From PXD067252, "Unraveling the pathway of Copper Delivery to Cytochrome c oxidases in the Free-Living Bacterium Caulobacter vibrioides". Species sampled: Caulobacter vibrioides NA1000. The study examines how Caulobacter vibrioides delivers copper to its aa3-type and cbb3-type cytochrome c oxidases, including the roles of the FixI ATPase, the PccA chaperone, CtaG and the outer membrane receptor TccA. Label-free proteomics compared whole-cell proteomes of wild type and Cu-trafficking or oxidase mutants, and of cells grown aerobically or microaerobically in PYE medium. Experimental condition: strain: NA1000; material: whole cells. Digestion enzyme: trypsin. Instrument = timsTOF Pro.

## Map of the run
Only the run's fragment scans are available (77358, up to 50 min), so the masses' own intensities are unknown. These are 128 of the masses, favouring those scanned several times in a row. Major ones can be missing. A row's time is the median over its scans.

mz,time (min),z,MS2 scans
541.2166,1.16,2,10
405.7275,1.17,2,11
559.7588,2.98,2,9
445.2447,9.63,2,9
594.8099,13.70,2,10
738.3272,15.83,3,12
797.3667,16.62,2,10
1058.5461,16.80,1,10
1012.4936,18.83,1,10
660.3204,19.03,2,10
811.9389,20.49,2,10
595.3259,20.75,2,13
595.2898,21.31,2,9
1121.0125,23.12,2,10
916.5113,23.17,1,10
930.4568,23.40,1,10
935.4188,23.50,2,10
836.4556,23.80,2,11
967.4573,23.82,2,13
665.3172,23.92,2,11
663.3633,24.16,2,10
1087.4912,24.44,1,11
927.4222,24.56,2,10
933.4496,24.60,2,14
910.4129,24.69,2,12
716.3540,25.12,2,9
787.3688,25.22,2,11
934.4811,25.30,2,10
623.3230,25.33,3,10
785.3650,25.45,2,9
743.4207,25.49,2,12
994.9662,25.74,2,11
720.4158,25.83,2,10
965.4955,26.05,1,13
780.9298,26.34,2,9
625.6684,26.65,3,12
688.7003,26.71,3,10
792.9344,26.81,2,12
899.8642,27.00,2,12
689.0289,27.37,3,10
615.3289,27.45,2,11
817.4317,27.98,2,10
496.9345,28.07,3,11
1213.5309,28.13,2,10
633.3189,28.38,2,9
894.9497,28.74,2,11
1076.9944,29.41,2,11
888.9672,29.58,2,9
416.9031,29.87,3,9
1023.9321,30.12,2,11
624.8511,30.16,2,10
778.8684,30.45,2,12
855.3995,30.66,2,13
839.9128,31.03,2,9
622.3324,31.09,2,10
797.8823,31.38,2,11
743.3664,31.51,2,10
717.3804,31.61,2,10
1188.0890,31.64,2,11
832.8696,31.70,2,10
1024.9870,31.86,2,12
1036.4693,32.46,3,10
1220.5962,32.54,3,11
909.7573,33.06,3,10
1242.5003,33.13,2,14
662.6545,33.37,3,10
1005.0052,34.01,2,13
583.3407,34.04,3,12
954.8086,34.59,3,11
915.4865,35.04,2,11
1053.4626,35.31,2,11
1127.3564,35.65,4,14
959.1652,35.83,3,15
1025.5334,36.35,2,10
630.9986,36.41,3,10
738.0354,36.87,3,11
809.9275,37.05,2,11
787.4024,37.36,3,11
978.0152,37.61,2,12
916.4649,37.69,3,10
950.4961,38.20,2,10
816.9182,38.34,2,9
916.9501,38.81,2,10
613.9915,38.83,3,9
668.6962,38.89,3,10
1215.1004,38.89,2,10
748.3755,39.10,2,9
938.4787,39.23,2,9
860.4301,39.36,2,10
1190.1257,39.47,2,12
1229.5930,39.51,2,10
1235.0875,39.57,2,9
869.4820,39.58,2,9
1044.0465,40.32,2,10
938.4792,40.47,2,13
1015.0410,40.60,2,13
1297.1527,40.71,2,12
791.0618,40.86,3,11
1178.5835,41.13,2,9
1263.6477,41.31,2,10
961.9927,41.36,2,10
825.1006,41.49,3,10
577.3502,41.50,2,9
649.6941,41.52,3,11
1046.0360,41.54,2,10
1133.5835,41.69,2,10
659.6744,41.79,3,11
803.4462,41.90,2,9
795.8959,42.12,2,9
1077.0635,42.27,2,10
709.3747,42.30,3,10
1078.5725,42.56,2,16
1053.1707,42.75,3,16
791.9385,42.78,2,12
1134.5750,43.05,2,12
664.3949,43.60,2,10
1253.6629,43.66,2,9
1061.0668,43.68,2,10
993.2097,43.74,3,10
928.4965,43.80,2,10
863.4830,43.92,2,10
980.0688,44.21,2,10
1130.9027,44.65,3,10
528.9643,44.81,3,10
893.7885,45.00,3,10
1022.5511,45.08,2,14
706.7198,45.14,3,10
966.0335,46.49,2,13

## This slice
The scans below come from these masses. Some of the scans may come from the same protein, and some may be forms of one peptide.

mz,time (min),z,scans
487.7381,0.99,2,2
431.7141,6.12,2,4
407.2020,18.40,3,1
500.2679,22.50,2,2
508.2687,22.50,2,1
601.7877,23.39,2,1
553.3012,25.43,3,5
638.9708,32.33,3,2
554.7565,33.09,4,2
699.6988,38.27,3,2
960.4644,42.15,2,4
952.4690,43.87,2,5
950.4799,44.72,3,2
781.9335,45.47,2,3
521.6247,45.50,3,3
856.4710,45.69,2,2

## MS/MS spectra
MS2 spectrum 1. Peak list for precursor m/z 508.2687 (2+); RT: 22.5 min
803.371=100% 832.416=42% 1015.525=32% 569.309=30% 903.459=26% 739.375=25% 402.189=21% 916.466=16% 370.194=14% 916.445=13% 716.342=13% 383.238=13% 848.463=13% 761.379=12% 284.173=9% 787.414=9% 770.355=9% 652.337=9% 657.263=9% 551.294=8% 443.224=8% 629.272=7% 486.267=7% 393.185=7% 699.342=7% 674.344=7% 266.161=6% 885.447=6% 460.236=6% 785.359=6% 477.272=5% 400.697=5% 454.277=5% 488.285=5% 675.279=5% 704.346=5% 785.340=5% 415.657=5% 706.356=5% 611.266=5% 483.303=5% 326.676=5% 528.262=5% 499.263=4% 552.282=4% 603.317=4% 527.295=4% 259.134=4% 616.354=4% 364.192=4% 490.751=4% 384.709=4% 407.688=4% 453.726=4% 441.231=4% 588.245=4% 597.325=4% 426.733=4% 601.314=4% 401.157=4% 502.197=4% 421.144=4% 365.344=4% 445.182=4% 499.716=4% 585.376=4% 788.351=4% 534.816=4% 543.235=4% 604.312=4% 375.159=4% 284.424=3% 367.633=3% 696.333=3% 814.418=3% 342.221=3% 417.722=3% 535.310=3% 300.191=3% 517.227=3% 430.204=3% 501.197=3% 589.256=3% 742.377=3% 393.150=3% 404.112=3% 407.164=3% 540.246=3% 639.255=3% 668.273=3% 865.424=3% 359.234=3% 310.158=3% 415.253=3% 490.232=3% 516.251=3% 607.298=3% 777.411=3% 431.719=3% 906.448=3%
Assignments:
266.161	y2-H2O
284.173	y2
300.191	b3
383.238	y3
393.185	y7-H2O++
402.189	y7++
454.277	y4
499.263	precursor-H2O++
551.294	y5-H2O
552.282	y5-NH3
569.309	y5
652.337	y6-CH4SO
716.342	y6
739.375	y7-CH4SO
785.359	y7-H2O
803.371	y7
916.466	y8
1015.525	precursor
Leading candidate: VLSM[+15.9949]DAVHK
Match confidence: firm, 99%
Other candidates: none close
Source protein: Transketolase (CCNA_03735, A0A0H3CFS6)
Likely interfering peptide: IAASADEALR (2+, m/z 508.77): y4 488.285, y6 674.344, y7 761.379, y8 832.416

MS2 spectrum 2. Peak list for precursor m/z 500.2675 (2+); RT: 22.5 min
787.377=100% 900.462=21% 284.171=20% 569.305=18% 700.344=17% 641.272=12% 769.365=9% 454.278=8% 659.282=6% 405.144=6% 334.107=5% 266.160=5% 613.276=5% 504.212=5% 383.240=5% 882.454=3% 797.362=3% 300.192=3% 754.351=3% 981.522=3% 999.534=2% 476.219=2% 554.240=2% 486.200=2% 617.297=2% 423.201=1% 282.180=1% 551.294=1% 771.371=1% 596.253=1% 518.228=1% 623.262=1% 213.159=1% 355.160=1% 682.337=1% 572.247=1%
Relative to scan 1, this peptide measures about 16.00 Da lighter. Recurring here: scan 1's b3, y2, y3, y4 and y5. Moved by the same mass: scan 1's y6 to 700.344, y7 to 787.377, y8 to 900.462.
Assignments:
213.159	b2
266.160	y2-H2O
282.180	b3-H2O
284.171	y2
300.192	b3
334.107	SMD internal
383.240	y3
405.144	SMDA internal
423.201	DAVH internal
454.278	y4
551.294	y5-H2O
569.305	y5
617.297	b6
682.337	y6-H2O
700.344	y6
769.365	y7-H2O
787.377	y7
882.454	y8-H2O
900.462	y8
999.534	precursor
Leading candidate: VLSMDAVHK
Match confidence: firm, 99%
Other candidates: none close
Source protein: Transketolase (CCNA_03735, A0A0H3CFS6)

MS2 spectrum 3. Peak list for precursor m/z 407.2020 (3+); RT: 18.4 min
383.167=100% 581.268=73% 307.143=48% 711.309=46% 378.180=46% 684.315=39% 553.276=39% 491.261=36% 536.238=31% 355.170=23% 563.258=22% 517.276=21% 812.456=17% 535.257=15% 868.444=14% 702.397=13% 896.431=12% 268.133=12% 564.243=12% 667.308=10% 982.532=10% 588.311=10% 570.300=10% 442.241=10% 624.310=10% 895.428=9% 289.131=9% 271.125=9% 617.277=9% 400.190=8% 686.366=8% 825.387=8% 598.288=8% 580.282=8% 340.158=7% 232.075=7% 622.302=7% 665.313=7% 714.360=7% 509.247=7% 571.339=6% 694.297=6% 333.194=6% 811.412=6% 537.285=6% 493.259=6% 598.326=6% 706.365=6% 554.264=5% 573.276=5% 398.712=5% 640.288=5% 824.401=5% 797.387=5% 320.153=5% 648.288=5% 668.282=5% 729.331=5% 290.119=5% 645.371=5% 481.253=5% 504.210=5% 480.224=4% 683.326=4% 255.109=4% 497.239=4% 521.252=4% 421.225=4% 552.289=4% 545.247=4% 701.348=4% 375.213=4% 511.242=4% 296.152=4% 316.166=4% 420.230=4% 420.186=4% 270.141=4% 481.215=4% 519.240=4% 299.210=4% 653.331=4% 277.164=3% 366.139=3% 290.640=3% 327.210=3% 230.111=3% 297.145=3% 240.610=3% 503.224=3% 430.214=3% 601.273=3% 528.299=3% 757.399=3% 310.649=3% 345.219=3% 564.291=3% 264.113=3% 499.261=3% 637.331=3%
Assignments:
240.610	b4-NH3++
289.131	y2-H2O
290.119	y2-NH3
290.640	b5-H2O++
307.143	y2
316.166	MIA internal
378.180	y3
383.167	b3-NH3
400.190	b3
480.224	b4-NH3
491.261	y4
497.239	b4
570.300	a5
580.282	b5-H2O
581.268	b5-NH3
598.288	b5
622.302	y5
711.309	b6-H2O
729.331	b6
824.401	b7-H2O
825.387	b7-NH3
895.428	b8-H2O
896.431	b8-NH3
Leading candidate: QDRPTMIAC[+57.0215]K
Match confidence: firm, 99%
Other candidates: none close
Source protein: Transketolase (CCNA_03735, A0A0H3CFS6)

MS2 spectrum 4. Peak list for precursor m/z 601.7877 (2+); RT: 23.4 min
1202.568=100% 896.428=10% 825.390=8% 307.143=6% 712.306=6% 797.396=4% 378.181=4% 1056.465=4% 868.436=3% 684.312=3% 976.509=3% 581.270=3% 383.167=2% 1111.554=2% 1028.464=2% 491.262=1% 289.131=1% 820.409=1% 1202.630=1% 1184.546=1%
Compared with scan 3, the neutral mass is about 17.02 Da lighter. Recurring here: scan 3's y2, y3 and y4. Shifted by that mass: scan 3's b3 to 383.167, b5 to 581.270, b6 to 712.306.
Assignments:
289.131	y2-H2O
307.143	y2
378.181	y3
383.167	b3
491.262	y4
581.270	b5
684.312	a6
712.306	b6
797.396	a7
820.409	y7
825.390	b7
868.436	a8
896.428	b8
976.509	y8
1028.464	a9
1056.465	b9
1202.568	precursor
Leading candidate: [-17.0265]-QDRPTMIAC[+57.0215]K
Match confidence: firm, 99%
Other candidates: none close
Source protein: Transketolase (CCNA_03735, A0A0H3CFS6)

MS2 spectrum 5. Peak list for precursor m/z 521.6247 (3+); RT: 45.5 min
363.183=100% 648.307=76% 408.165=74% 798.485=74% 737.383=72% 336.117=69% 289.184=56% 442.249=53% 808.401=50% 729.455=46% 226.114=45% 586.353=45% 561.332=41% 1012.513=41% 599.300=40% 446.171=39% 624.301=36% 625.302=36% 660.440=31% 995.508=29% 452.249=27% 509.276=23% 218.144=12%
Assignments:
289.184	y3
336.117	DGY internal
452.249	y4
509.276	y5
624.301	y6
737.383	y7
1012.513	y10
Leading candidate: VLPGALFGALDGYAAK
Match confidence: good, 90%
Other candidates: none close
Source protein: ATP synthase subunit b (atpF, Q9AB66)

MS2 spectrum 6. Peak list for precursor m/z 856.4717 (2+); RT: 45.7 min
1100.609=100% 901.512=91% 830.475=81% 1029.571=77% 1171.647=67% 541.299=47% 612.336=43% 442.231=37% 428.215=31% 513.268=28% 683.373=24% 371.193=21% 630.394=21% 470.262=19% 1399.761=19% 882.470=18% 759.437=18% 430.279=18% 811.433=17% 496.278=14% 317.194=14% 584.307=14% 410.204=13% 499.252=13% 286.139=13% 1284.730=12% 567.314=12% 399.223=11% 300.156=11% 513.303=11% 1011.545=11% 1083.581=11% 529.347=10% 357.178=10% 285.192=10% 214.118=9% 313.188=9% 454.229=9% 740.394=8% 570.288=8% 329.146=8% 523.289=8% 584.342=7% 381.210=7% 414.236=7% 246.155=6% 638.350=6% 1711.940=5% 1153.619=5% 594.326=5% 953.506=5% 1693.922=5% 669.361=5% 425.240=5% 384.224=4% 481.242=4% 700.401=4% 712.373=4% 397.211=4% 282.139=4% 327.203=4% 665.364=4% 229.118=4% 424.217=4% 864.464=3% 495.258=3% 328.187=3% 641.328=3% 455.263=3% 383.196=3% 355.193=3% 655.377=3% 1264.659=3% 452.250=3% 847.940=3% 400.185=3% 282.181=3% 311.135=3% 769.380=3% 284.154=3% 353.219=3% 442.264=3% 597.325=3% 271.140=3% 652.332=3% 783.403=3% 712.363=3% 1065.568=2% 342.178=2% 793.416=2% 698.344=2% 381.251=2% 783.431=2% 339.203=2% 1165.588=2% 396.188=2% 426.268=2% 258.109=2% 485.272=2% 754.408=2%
Assignments:
214.118	b3
229.118	DL internal
246.155	y2
271.140	AAQ internal
285.192	a4
286.139	AVD internal
300.156	DLA internal
313.188	b4
317.194	y3
328.187	VDL internal
342.178	AAQA internal
357.178	AAVD internal
371.193	DLAA internal
384.224	LAAQ internal
399.223	AVDL internal
400.185	QAAE internal
410.204	b5-H2O
428.215	b5
430.279	y4
513.303	a6
523.289	b6-H2O
529.347	y5
541.299	b6
584.342	a7
594.326	b7-H2O
612.336	b7
630.394	y6
655.377	a8
665.364	b8-H2O
683.373	b8
759.437	y7
793.416	b9-H2O
811.433	b9
830.475	y8
864.464	b10-H2O
882.470	b10
901.512	y9
953.506	b11
1029.571	y10
1083.581	y11-NH3
1100.609	y11
1165.588	b13-H2O
1171.647	y12
1264.659	b14-H2O
1284.730	y13
1399.761	y14
1711.940	precursor
Leading candidate: AAAVDLAAQAAETVLAAR
Match confidence: firm, 99%
Other candidates: none close
Source protein: ATP synthase subunit b (atpF, Q9AB66)

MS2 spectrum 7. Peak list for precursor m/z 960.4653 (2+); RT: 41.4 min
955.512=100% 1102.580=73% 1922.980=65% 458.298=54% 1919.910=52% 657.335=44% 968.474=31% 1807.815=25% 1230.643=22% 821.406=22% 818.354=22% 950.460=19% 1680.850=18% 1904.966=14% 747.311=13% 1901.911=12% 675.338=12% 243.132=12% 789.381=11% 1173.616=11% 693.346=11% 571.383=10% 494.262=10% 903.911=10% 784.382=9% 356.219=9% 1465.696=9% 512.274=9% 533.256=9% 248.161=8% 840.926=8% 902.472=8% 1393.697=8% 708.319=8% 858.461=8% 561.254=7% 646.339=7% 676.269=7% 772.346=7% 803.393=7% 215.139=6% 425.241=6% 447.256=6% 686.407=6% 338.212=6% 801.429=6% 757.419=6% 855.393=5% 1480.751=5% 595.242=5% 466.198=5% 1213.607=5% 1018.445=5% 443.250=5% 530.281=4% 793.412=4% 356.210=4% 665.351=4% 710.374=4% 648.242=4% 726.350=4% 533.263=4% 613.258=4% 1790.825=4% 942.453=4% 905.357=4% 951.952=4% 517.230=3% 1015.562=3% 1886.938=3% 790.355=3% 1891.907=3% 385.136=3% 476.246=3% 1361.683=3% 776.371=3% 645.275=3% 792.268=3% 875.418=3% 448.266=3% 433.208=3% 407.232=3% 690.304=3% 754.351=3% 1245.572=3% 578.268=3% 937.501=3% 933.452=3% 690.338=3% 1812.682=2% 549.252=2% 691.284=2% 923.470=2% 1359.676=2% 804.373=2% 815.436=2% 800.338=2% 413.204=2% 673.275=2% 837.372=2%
Assignments:
494.262	y9-H2O++
533.256	a5
561.254	b5
676.269	b6
747.311	b7
754.351	b8-CH4SO
757.419	y7
790.355	a8
800.338	b8-H2O
818.354	b8
858.461	y8
875.418	y16++
951.952	precursor-NH3++
1102.580	y10
1173.616	y11
1359.676	y13
Leading candidate: VAM[+15.9949]GWDAAPFTVPDDIAK
Match confidence: fair, 75%
Other candidates: VAM[+15.9949]GWDAAFPTVPDDIAK, speculative, 10%
Source protein: Transketolase (CCNA_03735, A0A0H3CFS6), if the peptide is right

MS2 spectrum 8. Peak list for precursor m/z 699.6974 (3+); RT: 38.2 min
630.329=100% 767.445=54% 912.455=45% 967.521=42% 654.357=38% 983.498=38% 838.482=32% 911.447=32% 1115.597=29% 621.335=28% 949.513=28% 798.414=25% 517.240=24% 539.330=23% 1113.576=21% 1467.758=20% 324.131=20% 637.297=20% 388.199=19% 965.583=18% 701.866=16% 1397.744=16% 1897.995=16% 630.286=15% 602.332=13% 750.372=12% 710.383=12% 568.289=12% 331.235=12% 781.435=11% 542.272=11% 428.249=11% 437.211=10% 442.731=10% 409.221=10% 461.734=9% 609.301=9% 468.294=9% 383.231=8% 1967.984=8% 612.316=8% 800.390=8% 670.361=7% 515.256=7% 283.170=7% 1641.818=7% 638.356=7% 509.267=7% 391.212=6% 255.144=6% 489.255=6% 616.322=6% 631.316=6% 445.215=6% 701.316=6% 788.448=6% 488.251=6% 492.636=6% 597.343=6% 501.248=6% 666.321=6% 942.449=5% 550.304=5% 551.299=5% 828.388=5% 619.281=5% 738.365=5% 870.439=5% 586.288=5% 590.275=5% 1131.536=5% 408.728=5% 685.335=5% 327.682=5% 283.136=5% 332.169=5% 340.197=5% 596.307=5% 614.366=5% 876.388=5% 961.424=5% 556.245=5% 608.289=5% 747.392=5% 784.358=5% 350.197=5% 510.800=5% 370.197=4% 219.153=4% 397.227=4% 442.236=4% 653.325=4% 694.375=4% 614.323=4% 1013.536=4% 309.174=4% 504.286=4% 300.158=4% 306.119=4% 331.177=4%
Assignments:
300.158	GEL internal
324.131	DAH internal
327.682	y6++
331.177	b3
331.235	y3
370.197	b4-H2O
388.199	b4
428.249	KGEL internal
437.211	LDAH internal
468.294	y4
501.248	PANAF internal
517.240	b5
539.330	y5
602.332	a6
612.316	b6-H2O
630.286	PANAFE internal
630.329	b6
654.357	y6
767.445	y7
798.414	b8
838.482	y8
912.455	b9
949.513	y9-H2O
967.521	y9
983.498	b10
1013.536	y19++
1467.758	y14
Leading candidate: AMKGELPANAFEALDAHIAK
Match confidence: firm, 99%
Other candidates: none close
Source protein: Transketolase (CCNA_03735, A0A0H3CFS6)

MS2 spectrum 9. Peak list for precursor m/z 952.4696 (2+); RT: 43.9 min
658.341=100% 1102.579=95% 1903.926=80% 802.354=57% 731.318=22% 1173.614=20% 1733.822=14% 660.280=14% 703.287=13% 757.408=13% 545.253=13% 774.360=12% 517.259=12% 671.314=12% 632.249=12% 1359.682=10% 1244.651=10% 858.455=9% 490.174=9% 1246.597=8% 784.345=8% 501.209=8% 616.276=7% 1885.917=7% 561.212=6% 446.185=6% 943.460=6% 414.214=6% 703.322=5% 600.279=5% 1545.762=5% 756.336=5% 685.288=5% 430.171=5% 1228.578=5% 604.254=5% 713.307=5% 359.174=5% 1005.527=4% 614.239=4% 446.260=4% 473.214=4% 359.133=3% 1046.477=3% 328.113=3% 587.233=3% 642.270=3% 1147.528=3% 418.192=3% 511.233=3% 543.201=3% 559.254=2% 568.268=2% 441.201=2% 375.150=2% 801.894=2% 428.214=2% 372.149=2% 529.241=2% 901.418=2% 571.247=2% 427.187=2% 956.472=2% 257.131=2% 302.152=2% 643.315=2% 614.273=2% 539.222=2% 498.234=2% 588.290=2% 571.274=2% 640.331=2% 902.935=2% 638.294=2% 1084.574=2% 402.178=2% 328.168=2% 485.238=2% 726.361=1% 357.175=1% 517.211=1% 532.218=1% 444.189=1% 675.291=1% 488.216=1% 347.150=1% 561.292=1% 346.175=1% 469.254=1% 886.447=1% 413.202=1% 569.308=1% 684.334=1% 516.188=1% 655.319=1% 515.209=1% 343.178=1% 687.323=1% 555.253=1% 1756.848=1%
Assignments:
302.152	b3
328.113	PDD internal
328.168	PFT-H2O internal
346.175	PFT internal
359.133	GWD internal
359.174	b4
375.150	MGW internal
413.202	TVPD internal
430.171	GWDA internal
441.201	PDDI internal
444.189	WDAA internal
446.185	AMGW internal
446.260	y4
490.174	MGWD internal
517.259	a5
545.253	b5
561.292	y5
640.331	y6-H2O
642.270	b6-H2O
658.341	y6
660.280	b6
703.322	a7
713.307	b7-H2O
731.318	b7
757.408	y7
774.360	a8
784.345	b8-H2O
801.894	y15++
802.354	b8
858.455	y8
902.935	y17++
943.460	precursor-H2O++
1005.527	y9
1046.477	b10
1084.574	y10-H2O
1102.579	y10
1147.528	b11
1173.614	y11
1228.578	b12-H2O
1244.651	y12
1246.597	b12
1359.682	y13
1545.762	y14
1733.822	y16
1903.926	precursor
Leading candidate: VAMGWDAAPFTVPDDIAK
Match confidence: firm, 99%
Other candidates: none close
Source protein: Transketolase (CCNA_03735, A0A0H3CFS6)

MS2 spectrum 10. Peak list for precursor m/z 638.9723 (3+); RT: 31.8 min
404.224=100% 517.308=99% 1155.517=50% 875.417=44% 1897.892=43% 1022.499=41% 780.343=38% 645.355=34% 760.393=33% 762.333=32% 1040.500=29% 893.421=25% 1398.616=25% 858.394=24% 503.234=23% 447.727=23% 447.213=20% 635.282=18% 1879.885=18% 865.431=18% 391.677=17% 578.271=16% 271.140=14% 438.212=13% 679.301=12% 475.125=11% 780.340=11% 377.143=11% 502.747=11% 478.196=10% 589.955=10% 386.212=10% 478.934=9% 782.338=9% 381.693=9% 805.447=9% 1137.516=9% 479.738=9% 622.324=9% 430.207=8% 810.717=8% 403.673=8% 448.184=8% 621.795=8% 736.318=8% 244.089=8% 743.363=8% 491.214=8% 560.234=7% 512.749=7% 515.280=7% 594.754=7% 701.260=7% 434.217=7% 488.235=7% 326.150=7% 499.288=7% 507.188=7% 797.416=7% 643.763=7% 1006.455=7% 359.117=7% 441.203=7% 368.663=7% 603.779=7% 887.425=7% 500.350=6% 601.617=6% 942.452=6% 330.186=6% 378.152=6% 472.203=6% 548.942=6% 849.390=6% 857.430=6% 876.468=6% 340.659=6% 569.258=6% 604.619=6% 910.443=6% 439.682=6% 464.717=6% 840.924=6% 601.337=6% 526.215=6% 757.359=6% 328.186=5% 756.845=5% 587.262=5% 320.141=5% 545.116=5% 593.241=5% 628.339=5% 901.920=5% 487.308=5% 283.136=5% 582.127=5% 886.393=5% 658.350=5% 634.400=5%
Assignments:
359.117	DNE internal
377.143	FDN internal
386.212	y4-H2O
404.224	y4
438.212	y8++
441.203	b4-H2O
447.213	b8++
472.203	DNEI internal
502.747	y9-H2O++
503.234	y9-NH3++
517.308	y5
569.258	b10-H2O++
578.271	b10++
628.339	y6-H2O
635.282	b11++
679.301	b6
743.363	y7-NH3
760.393	y7
762.333	b7-H2O
780.343	b7
858.394	y8-NH3
865.431	a8
875.417	y8
893.421	b8
1022.499	y9
1040.500	b9
1137.516	b10-H2O
1155.517	b10
1398.616	b12
Leading candidate: PHSHGYTLFDNEIAASR
Match confidence: firm, 98%
Other candidates: none close
Source protein: Transketolase (CCNA_03735, A0A0H3CFS6)

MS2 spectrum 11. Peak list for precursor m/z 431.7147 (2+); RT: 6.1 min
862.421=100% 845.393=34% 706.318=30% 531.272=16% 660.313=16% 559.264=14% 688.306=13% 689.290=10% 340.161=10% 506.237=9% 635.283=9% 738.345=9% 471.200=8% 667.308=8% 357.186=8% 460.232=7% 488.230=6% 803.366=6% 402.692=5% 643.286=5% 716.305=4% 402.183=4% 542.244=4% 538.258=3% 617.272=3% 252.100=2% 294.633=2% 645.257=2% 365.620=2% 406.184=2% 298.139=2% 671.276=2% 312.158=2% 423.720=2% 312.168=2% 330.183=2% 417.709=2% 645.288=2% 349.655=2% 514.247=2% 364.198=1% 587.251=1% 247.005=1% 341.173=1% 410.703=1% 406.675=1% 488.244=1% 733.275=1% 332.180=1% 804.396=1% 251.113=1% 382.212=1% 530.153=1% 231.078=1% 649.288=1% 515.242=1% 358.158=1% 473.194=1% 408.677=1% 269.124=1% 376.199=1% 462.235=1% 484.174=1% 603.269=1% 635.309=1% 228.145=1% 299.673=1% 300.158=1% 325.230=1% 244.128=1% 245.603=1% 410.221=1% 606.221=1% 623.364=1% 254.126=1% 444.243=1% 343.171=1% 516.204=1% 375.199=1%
Assignments:
228.145	b2
340.161	b3-NH3
357.186	b3
375.199	y3
460.232	a4
471.200	b4-NH3
488.230	b4
506.237	y4
531.272	a5
542.244	b5-NH3
559.264	b5
617.272	y5-H2O
635.283	y5
660.313	a6
671.276	b6-NH3
688.306	b6
689.290	y6-NH3
706.318	y6
862.421	precursor
Leading candidate: RAEMAER
Match confidence: firm, 99%
Other candidates: none close
Source protein: ATP synthase subunit b (atpF, Q9AB66)

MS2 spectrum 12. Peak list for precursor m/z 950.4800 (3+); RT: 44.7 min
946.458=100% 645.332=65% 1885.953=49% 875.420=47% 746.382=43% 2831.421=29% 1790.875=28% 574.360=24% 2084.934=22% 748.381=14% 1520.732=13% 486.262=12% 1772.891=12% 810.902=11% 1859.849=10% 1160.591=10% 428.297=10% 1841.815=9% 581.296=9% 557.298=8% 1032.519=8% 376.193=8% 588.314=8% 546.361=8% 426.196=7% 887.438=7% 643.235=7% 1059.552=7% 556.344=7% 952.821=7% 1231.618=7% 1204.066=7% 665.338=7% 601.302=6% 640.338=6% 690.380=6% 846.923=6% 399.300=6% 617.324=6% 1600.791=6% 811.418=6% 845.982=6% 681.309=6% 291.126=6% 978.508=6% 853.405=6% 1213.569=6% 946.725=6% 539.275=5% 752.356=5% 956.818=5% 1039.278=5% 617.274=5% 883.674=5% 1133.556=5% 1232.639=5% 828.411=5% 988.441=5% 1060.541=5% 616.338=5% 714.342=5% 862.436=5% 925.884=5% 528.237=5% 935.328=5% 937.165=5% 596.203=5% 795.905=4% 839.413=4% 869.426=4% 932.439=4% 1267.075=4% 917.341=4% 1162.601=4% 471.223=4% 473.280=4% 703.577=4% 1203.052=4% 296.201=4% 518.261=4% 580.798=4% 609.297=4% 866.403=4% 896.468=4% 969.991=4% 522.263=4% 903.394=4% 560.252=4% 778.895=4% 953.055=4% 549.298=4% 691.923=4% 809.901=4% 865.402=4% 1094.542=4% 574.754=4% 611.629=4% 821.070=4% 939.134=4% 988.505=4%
Assignments:
296.201	b3-H2O
473.280	y4
546.361	a5
556.344	b5-H2O
574.360	b5
580.798	y11++
588.314	y5
645.332	y6
746.382	y7
875.420	y8
946.458	y9
1032.519	b9
1059.552	y10
1133.556	b10
1160.591	y11
1203.052	y23-H2O++
1231.618	y12
1600.791	b15-H2O
1772.891	b17-H2O
1790.875	b17
1885.953	b18-H2O
Leading candidate: LTVLFDDNNTTIDGVATIAETGDQVAR
Match confidence: good, 90%
Other candidates: none close
Source protein: Transketolase (CCNA_03735, A0A0H3CFS6)

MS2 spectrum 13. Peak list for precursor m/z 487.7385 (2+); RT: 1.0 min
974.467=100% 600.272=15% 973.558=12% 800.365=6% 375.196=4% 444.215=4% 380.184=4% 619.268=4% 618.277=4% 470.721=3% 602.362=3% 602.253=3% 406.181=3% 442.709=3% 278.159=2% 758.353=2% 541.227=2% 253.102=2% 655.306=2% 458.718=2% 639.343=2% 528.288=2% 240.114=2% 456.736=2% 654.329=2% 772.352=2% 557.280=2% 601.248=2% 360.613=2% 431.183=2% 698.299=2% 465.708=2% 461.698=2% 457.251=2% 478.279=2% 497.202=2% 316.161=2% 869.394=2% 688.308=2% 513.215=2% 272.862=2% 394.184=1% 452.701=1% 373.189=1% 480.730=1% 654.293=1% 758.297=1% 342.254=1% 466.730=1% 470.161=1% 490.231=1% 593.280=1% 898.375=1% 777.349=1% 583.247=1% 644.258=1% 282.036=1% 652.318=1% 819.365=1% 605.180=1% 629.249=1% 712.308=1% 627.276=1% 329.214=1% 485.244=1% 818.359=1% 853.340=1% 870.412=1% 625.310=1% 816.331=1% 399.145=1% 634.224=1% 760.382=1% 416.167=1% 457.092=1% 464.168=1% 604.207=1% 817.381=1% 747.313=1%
Assignments:
375.196	y3
457.251	a4
485.244	b4
490.231	y4
583.247	b5-NH3
600.272	b5
601.248	y5-H2O
602.253	y5-NH3
619.268	y5
654.293	b6-NH3
758.353	y6-NH3
772.352	a7
800.365	b7
974.467	precursor
Leading candidate: AQREDAER
Match confidence: good, 95%
Other candidates: none close
Source protein: ATP synthase subunit b (atpF, Q9AB66)

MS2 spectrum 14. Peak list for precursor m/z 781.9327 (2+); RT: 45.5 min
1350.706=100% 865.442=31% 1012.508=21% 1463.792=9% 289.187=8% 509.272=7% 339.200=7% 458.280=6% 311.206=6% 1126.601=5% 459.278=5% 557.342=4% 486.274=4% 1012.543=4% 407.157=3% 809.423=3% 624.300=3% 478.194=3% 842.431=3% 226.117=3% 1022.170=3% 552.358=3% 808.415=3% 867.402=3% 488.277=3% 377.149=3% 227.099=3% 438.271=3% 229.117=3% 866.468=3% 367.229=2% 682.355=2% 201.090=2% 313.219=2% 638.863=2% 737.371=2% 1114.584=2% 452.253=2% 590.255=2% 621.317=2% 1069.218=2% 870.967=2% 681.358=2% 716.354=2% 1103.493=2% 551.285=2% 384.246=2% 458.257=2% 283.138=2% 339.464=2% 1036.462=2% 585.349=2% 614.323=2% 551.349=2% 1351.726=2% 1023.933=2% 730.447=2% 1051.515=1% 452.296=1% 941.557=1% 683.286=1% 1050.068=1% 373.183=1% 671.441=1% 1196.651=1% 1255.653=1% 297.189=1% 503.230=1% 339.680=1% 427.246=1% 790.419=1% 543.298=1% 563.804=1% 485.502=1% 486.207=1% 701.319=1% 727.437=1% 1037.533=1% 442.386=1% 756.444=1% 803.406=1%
Same neutral mass as scan 5, at another charge and at about the same time. The peaks in common include scan 5's y3, y4, y5, y6, y7 and y10.
Assignments:
226.117	PGA internal
229.117	LD internal
289.187	y3
339.200	LPGA internal
367.229	b4
407.157	DGYA internal
438.271	b5
452.253	y4
486.274	PGALF internal
509.272	y5
551.349	b6
624.300	y6
737.371	y7
790.419	y8-H2O
808.415	y8
865.442	y9
1012.508	y10
1350.706	y14
1463.792	y15
Leading candidate: VLPGALFGALDGYAAK
Match confidence: firm, 99%
Other candidates: none close
Source protein: ATP synthase subunit b (atpF, Q9AB66)

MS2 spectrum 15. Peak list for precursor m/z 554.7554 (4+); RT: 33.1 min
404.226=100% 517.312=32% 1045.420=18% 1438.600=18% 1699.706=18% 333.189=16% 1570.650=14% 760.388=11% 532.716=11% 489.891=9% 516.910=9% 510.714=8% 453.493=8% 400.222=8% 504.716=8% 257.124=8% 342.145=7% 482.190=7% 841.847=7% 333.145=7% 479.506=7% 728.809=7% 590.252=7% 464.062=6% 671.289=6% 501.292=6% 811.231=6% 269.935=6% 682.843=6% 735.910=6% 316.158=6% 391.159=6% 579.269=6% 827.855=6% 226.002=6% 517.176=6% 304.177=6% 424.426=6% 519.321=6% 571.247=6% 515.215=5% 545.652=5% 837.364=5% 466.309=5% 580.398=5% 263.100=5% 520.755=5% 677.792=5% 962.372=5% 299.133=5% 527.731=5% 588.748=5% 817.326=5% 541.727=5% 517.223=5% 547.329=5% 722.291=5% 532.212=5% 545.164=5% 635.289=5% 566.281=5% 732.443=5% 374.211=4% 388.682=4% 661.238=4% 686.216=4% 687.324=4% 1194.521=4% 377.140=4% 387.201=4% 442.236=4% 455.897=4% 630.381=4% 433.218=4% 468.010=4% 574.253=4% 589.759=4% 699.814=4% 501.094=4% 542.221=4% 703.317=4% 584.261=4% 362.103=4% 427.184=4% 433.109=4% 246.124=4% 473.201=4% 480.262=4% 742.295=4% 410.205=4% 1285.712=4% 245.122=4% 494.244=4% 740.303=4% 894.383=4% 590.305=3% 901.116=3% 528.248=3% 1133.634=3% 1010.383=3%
Relative to scan 10, the neutral mass is about 301.10 Da heavier. Shared peaks include scan 10's y4, y5 and y7. Moved by the same mass, divided by the ion's charge: that scan's b8 to 1194.521 (b11 here), b10++ to 728.809 (b13++ here), b12 to 1699.706 (b15 here).
Assignments:
245.122	y2-NH3
316.158	y3-NH3
333.189	y3
387.201	y4-NH3
404.226	y4
517.312	y5
532.212	b10-H2O++
588.748	b11-H2O++
671.289	b12++
728.809	b13++
742.295	b7-H2O
760.388	y7
817.326	b8
841.847	b15-NH3++
962.372	b9-H2O
1194.521	b11
1438.600	b13-H2O
1570.650	b14
1699.706	b15
Leading candidate: EGDPHSHGYTLFDNEIAASR
Match confidence: good, 90%
Other candidates: none close
Source protein: Transketolase (CCNA_03735, A0A0H3CFS6)

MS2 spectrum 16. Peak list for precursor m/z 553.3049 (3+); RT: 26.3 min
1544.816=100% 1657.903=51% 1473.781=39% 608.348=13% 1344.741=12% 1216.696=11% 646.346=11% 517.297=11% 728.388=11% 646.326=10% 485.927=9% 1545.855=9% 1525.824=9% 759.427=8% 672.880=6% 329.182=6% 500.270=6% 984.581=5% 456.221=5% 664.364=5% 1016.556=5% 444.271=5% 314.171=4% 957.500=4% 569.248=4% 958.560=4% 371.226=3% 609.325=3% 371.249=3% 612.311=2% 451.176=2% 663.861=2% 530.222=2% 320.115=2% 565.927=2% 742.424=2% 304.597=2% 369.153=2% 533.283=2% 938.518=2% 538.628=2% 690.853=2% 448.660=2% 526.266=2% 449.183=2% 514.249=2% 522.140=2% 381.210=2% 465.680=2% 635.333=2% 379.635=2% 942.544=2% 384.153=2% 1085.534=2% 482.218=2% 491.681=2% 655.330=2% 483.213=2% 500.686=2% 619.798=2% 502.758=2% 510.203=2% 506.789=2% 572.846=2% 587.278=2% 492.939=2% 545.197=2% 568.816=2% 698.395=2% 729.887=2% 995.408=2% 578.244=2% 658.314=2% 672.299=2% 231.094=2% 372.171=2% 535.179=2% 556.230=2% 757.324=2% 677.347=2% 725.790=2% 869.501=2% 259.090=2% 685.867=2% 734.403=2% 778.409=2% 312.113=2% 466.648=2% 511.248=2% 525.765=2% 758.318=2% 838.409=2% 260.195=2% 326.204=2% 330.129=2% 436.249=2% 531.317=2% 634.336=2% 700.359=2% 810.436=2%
Assignments:
259.090	EE internal
260.195	y2
314.171	b3
329.182	EAK internal
330.129	AEE internal
371.226	y3-NH3
444.271	y7++
500.270	y4-NH3
506.789	b9++
514.249	b5
517.297	y4
608.348	y10++
646.346	y5
663.861	y11-H2O++
664.364	y11-NH3++
672.880	y11++
690.853	b12-H2O++
728.388	y12-H2O++
759.427	y6
869.501	y7-H2O
1016.556	y8
1344.741	y11
1473.781	y12
1544.816	y13
1657.903	precursor
Leading candidate: LAEEAKEKLEEQIK
Match confidence: firm, 99%
Other candidates: none close
Source protein: ATP synthase subunit b (atpF, Q9AB66)

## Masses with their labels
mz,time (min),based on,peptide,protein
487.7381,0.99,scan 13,AQREDAER,atpF
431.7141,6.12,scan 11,RAEMAER,atpF
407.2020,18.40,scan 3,QDRPTMIAC[+57.0215]K,Transketolase (A0A0H3CFS6)
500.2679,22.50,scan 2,VLSMDAVHK,Transketolase (A0A0H3CFS6)
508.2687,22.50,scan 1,VLSM[+15.9949]DAVHK,Transketolase (A0A0H3CFS6)
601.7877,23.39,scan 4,[-17.0265]-QDRPTMIAC[+57.0215]K,Transketolase (A0A0H3CFS6)
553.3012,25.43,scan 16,LAEEAKEKLEEQIK,atpF
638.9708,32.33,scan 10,PHSHGYTLFDNEIAASR,Transketolase (A0A0H3CFS6)
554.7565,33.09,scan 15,EGDPHSHGYTLFDNEIAASR,Transketolase (A0A0H3CFS6)
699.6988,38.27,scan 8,AMKGELPANAFEALDAHIAK,Transketolase (A0A0H3CFS6)
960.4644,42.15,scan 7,VAM[+15.9949]GWDAAPFTVPDDIAK (uncertain),"Transketolase (A0A0H3CFS6), if the peptide is right"
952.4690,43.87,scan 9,VAMGWDAAPFTVPDDIAK,Transketolase (A0A0H3CFS6)
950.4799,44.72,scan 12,LTVLFDDNNTTIDGVATIAETGDQVAR,Transketolase (A0A0H3CFS6)
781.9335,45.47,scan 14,VLPGALFGALDGYAAK,atpF
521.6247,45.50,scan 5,VLPGALFGALDGYAAK,atpF
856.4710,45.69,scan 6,AAAVDLAAQAAETVLAAR,atpF

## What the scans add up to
- Scans 1, 2, 3, 4, 8, 9, 10, 12 and 15: 7 peptides of Transketolase (CCNA_03735, A0A0H3CFS6). These scans cover residues 14-22, 177-203, 232-241, 252-289 and 321-340 of its 653 residues. Scan 7 may belong here too.
- Scans 5, 6, 11, 13, 14 and 16: 5 peptides of ATP synthase subunit b (atpF, Q9AB66). These scans cover residues 32-47, 71-78, 94-107, 109-115 and 130-147 of its 169 residues.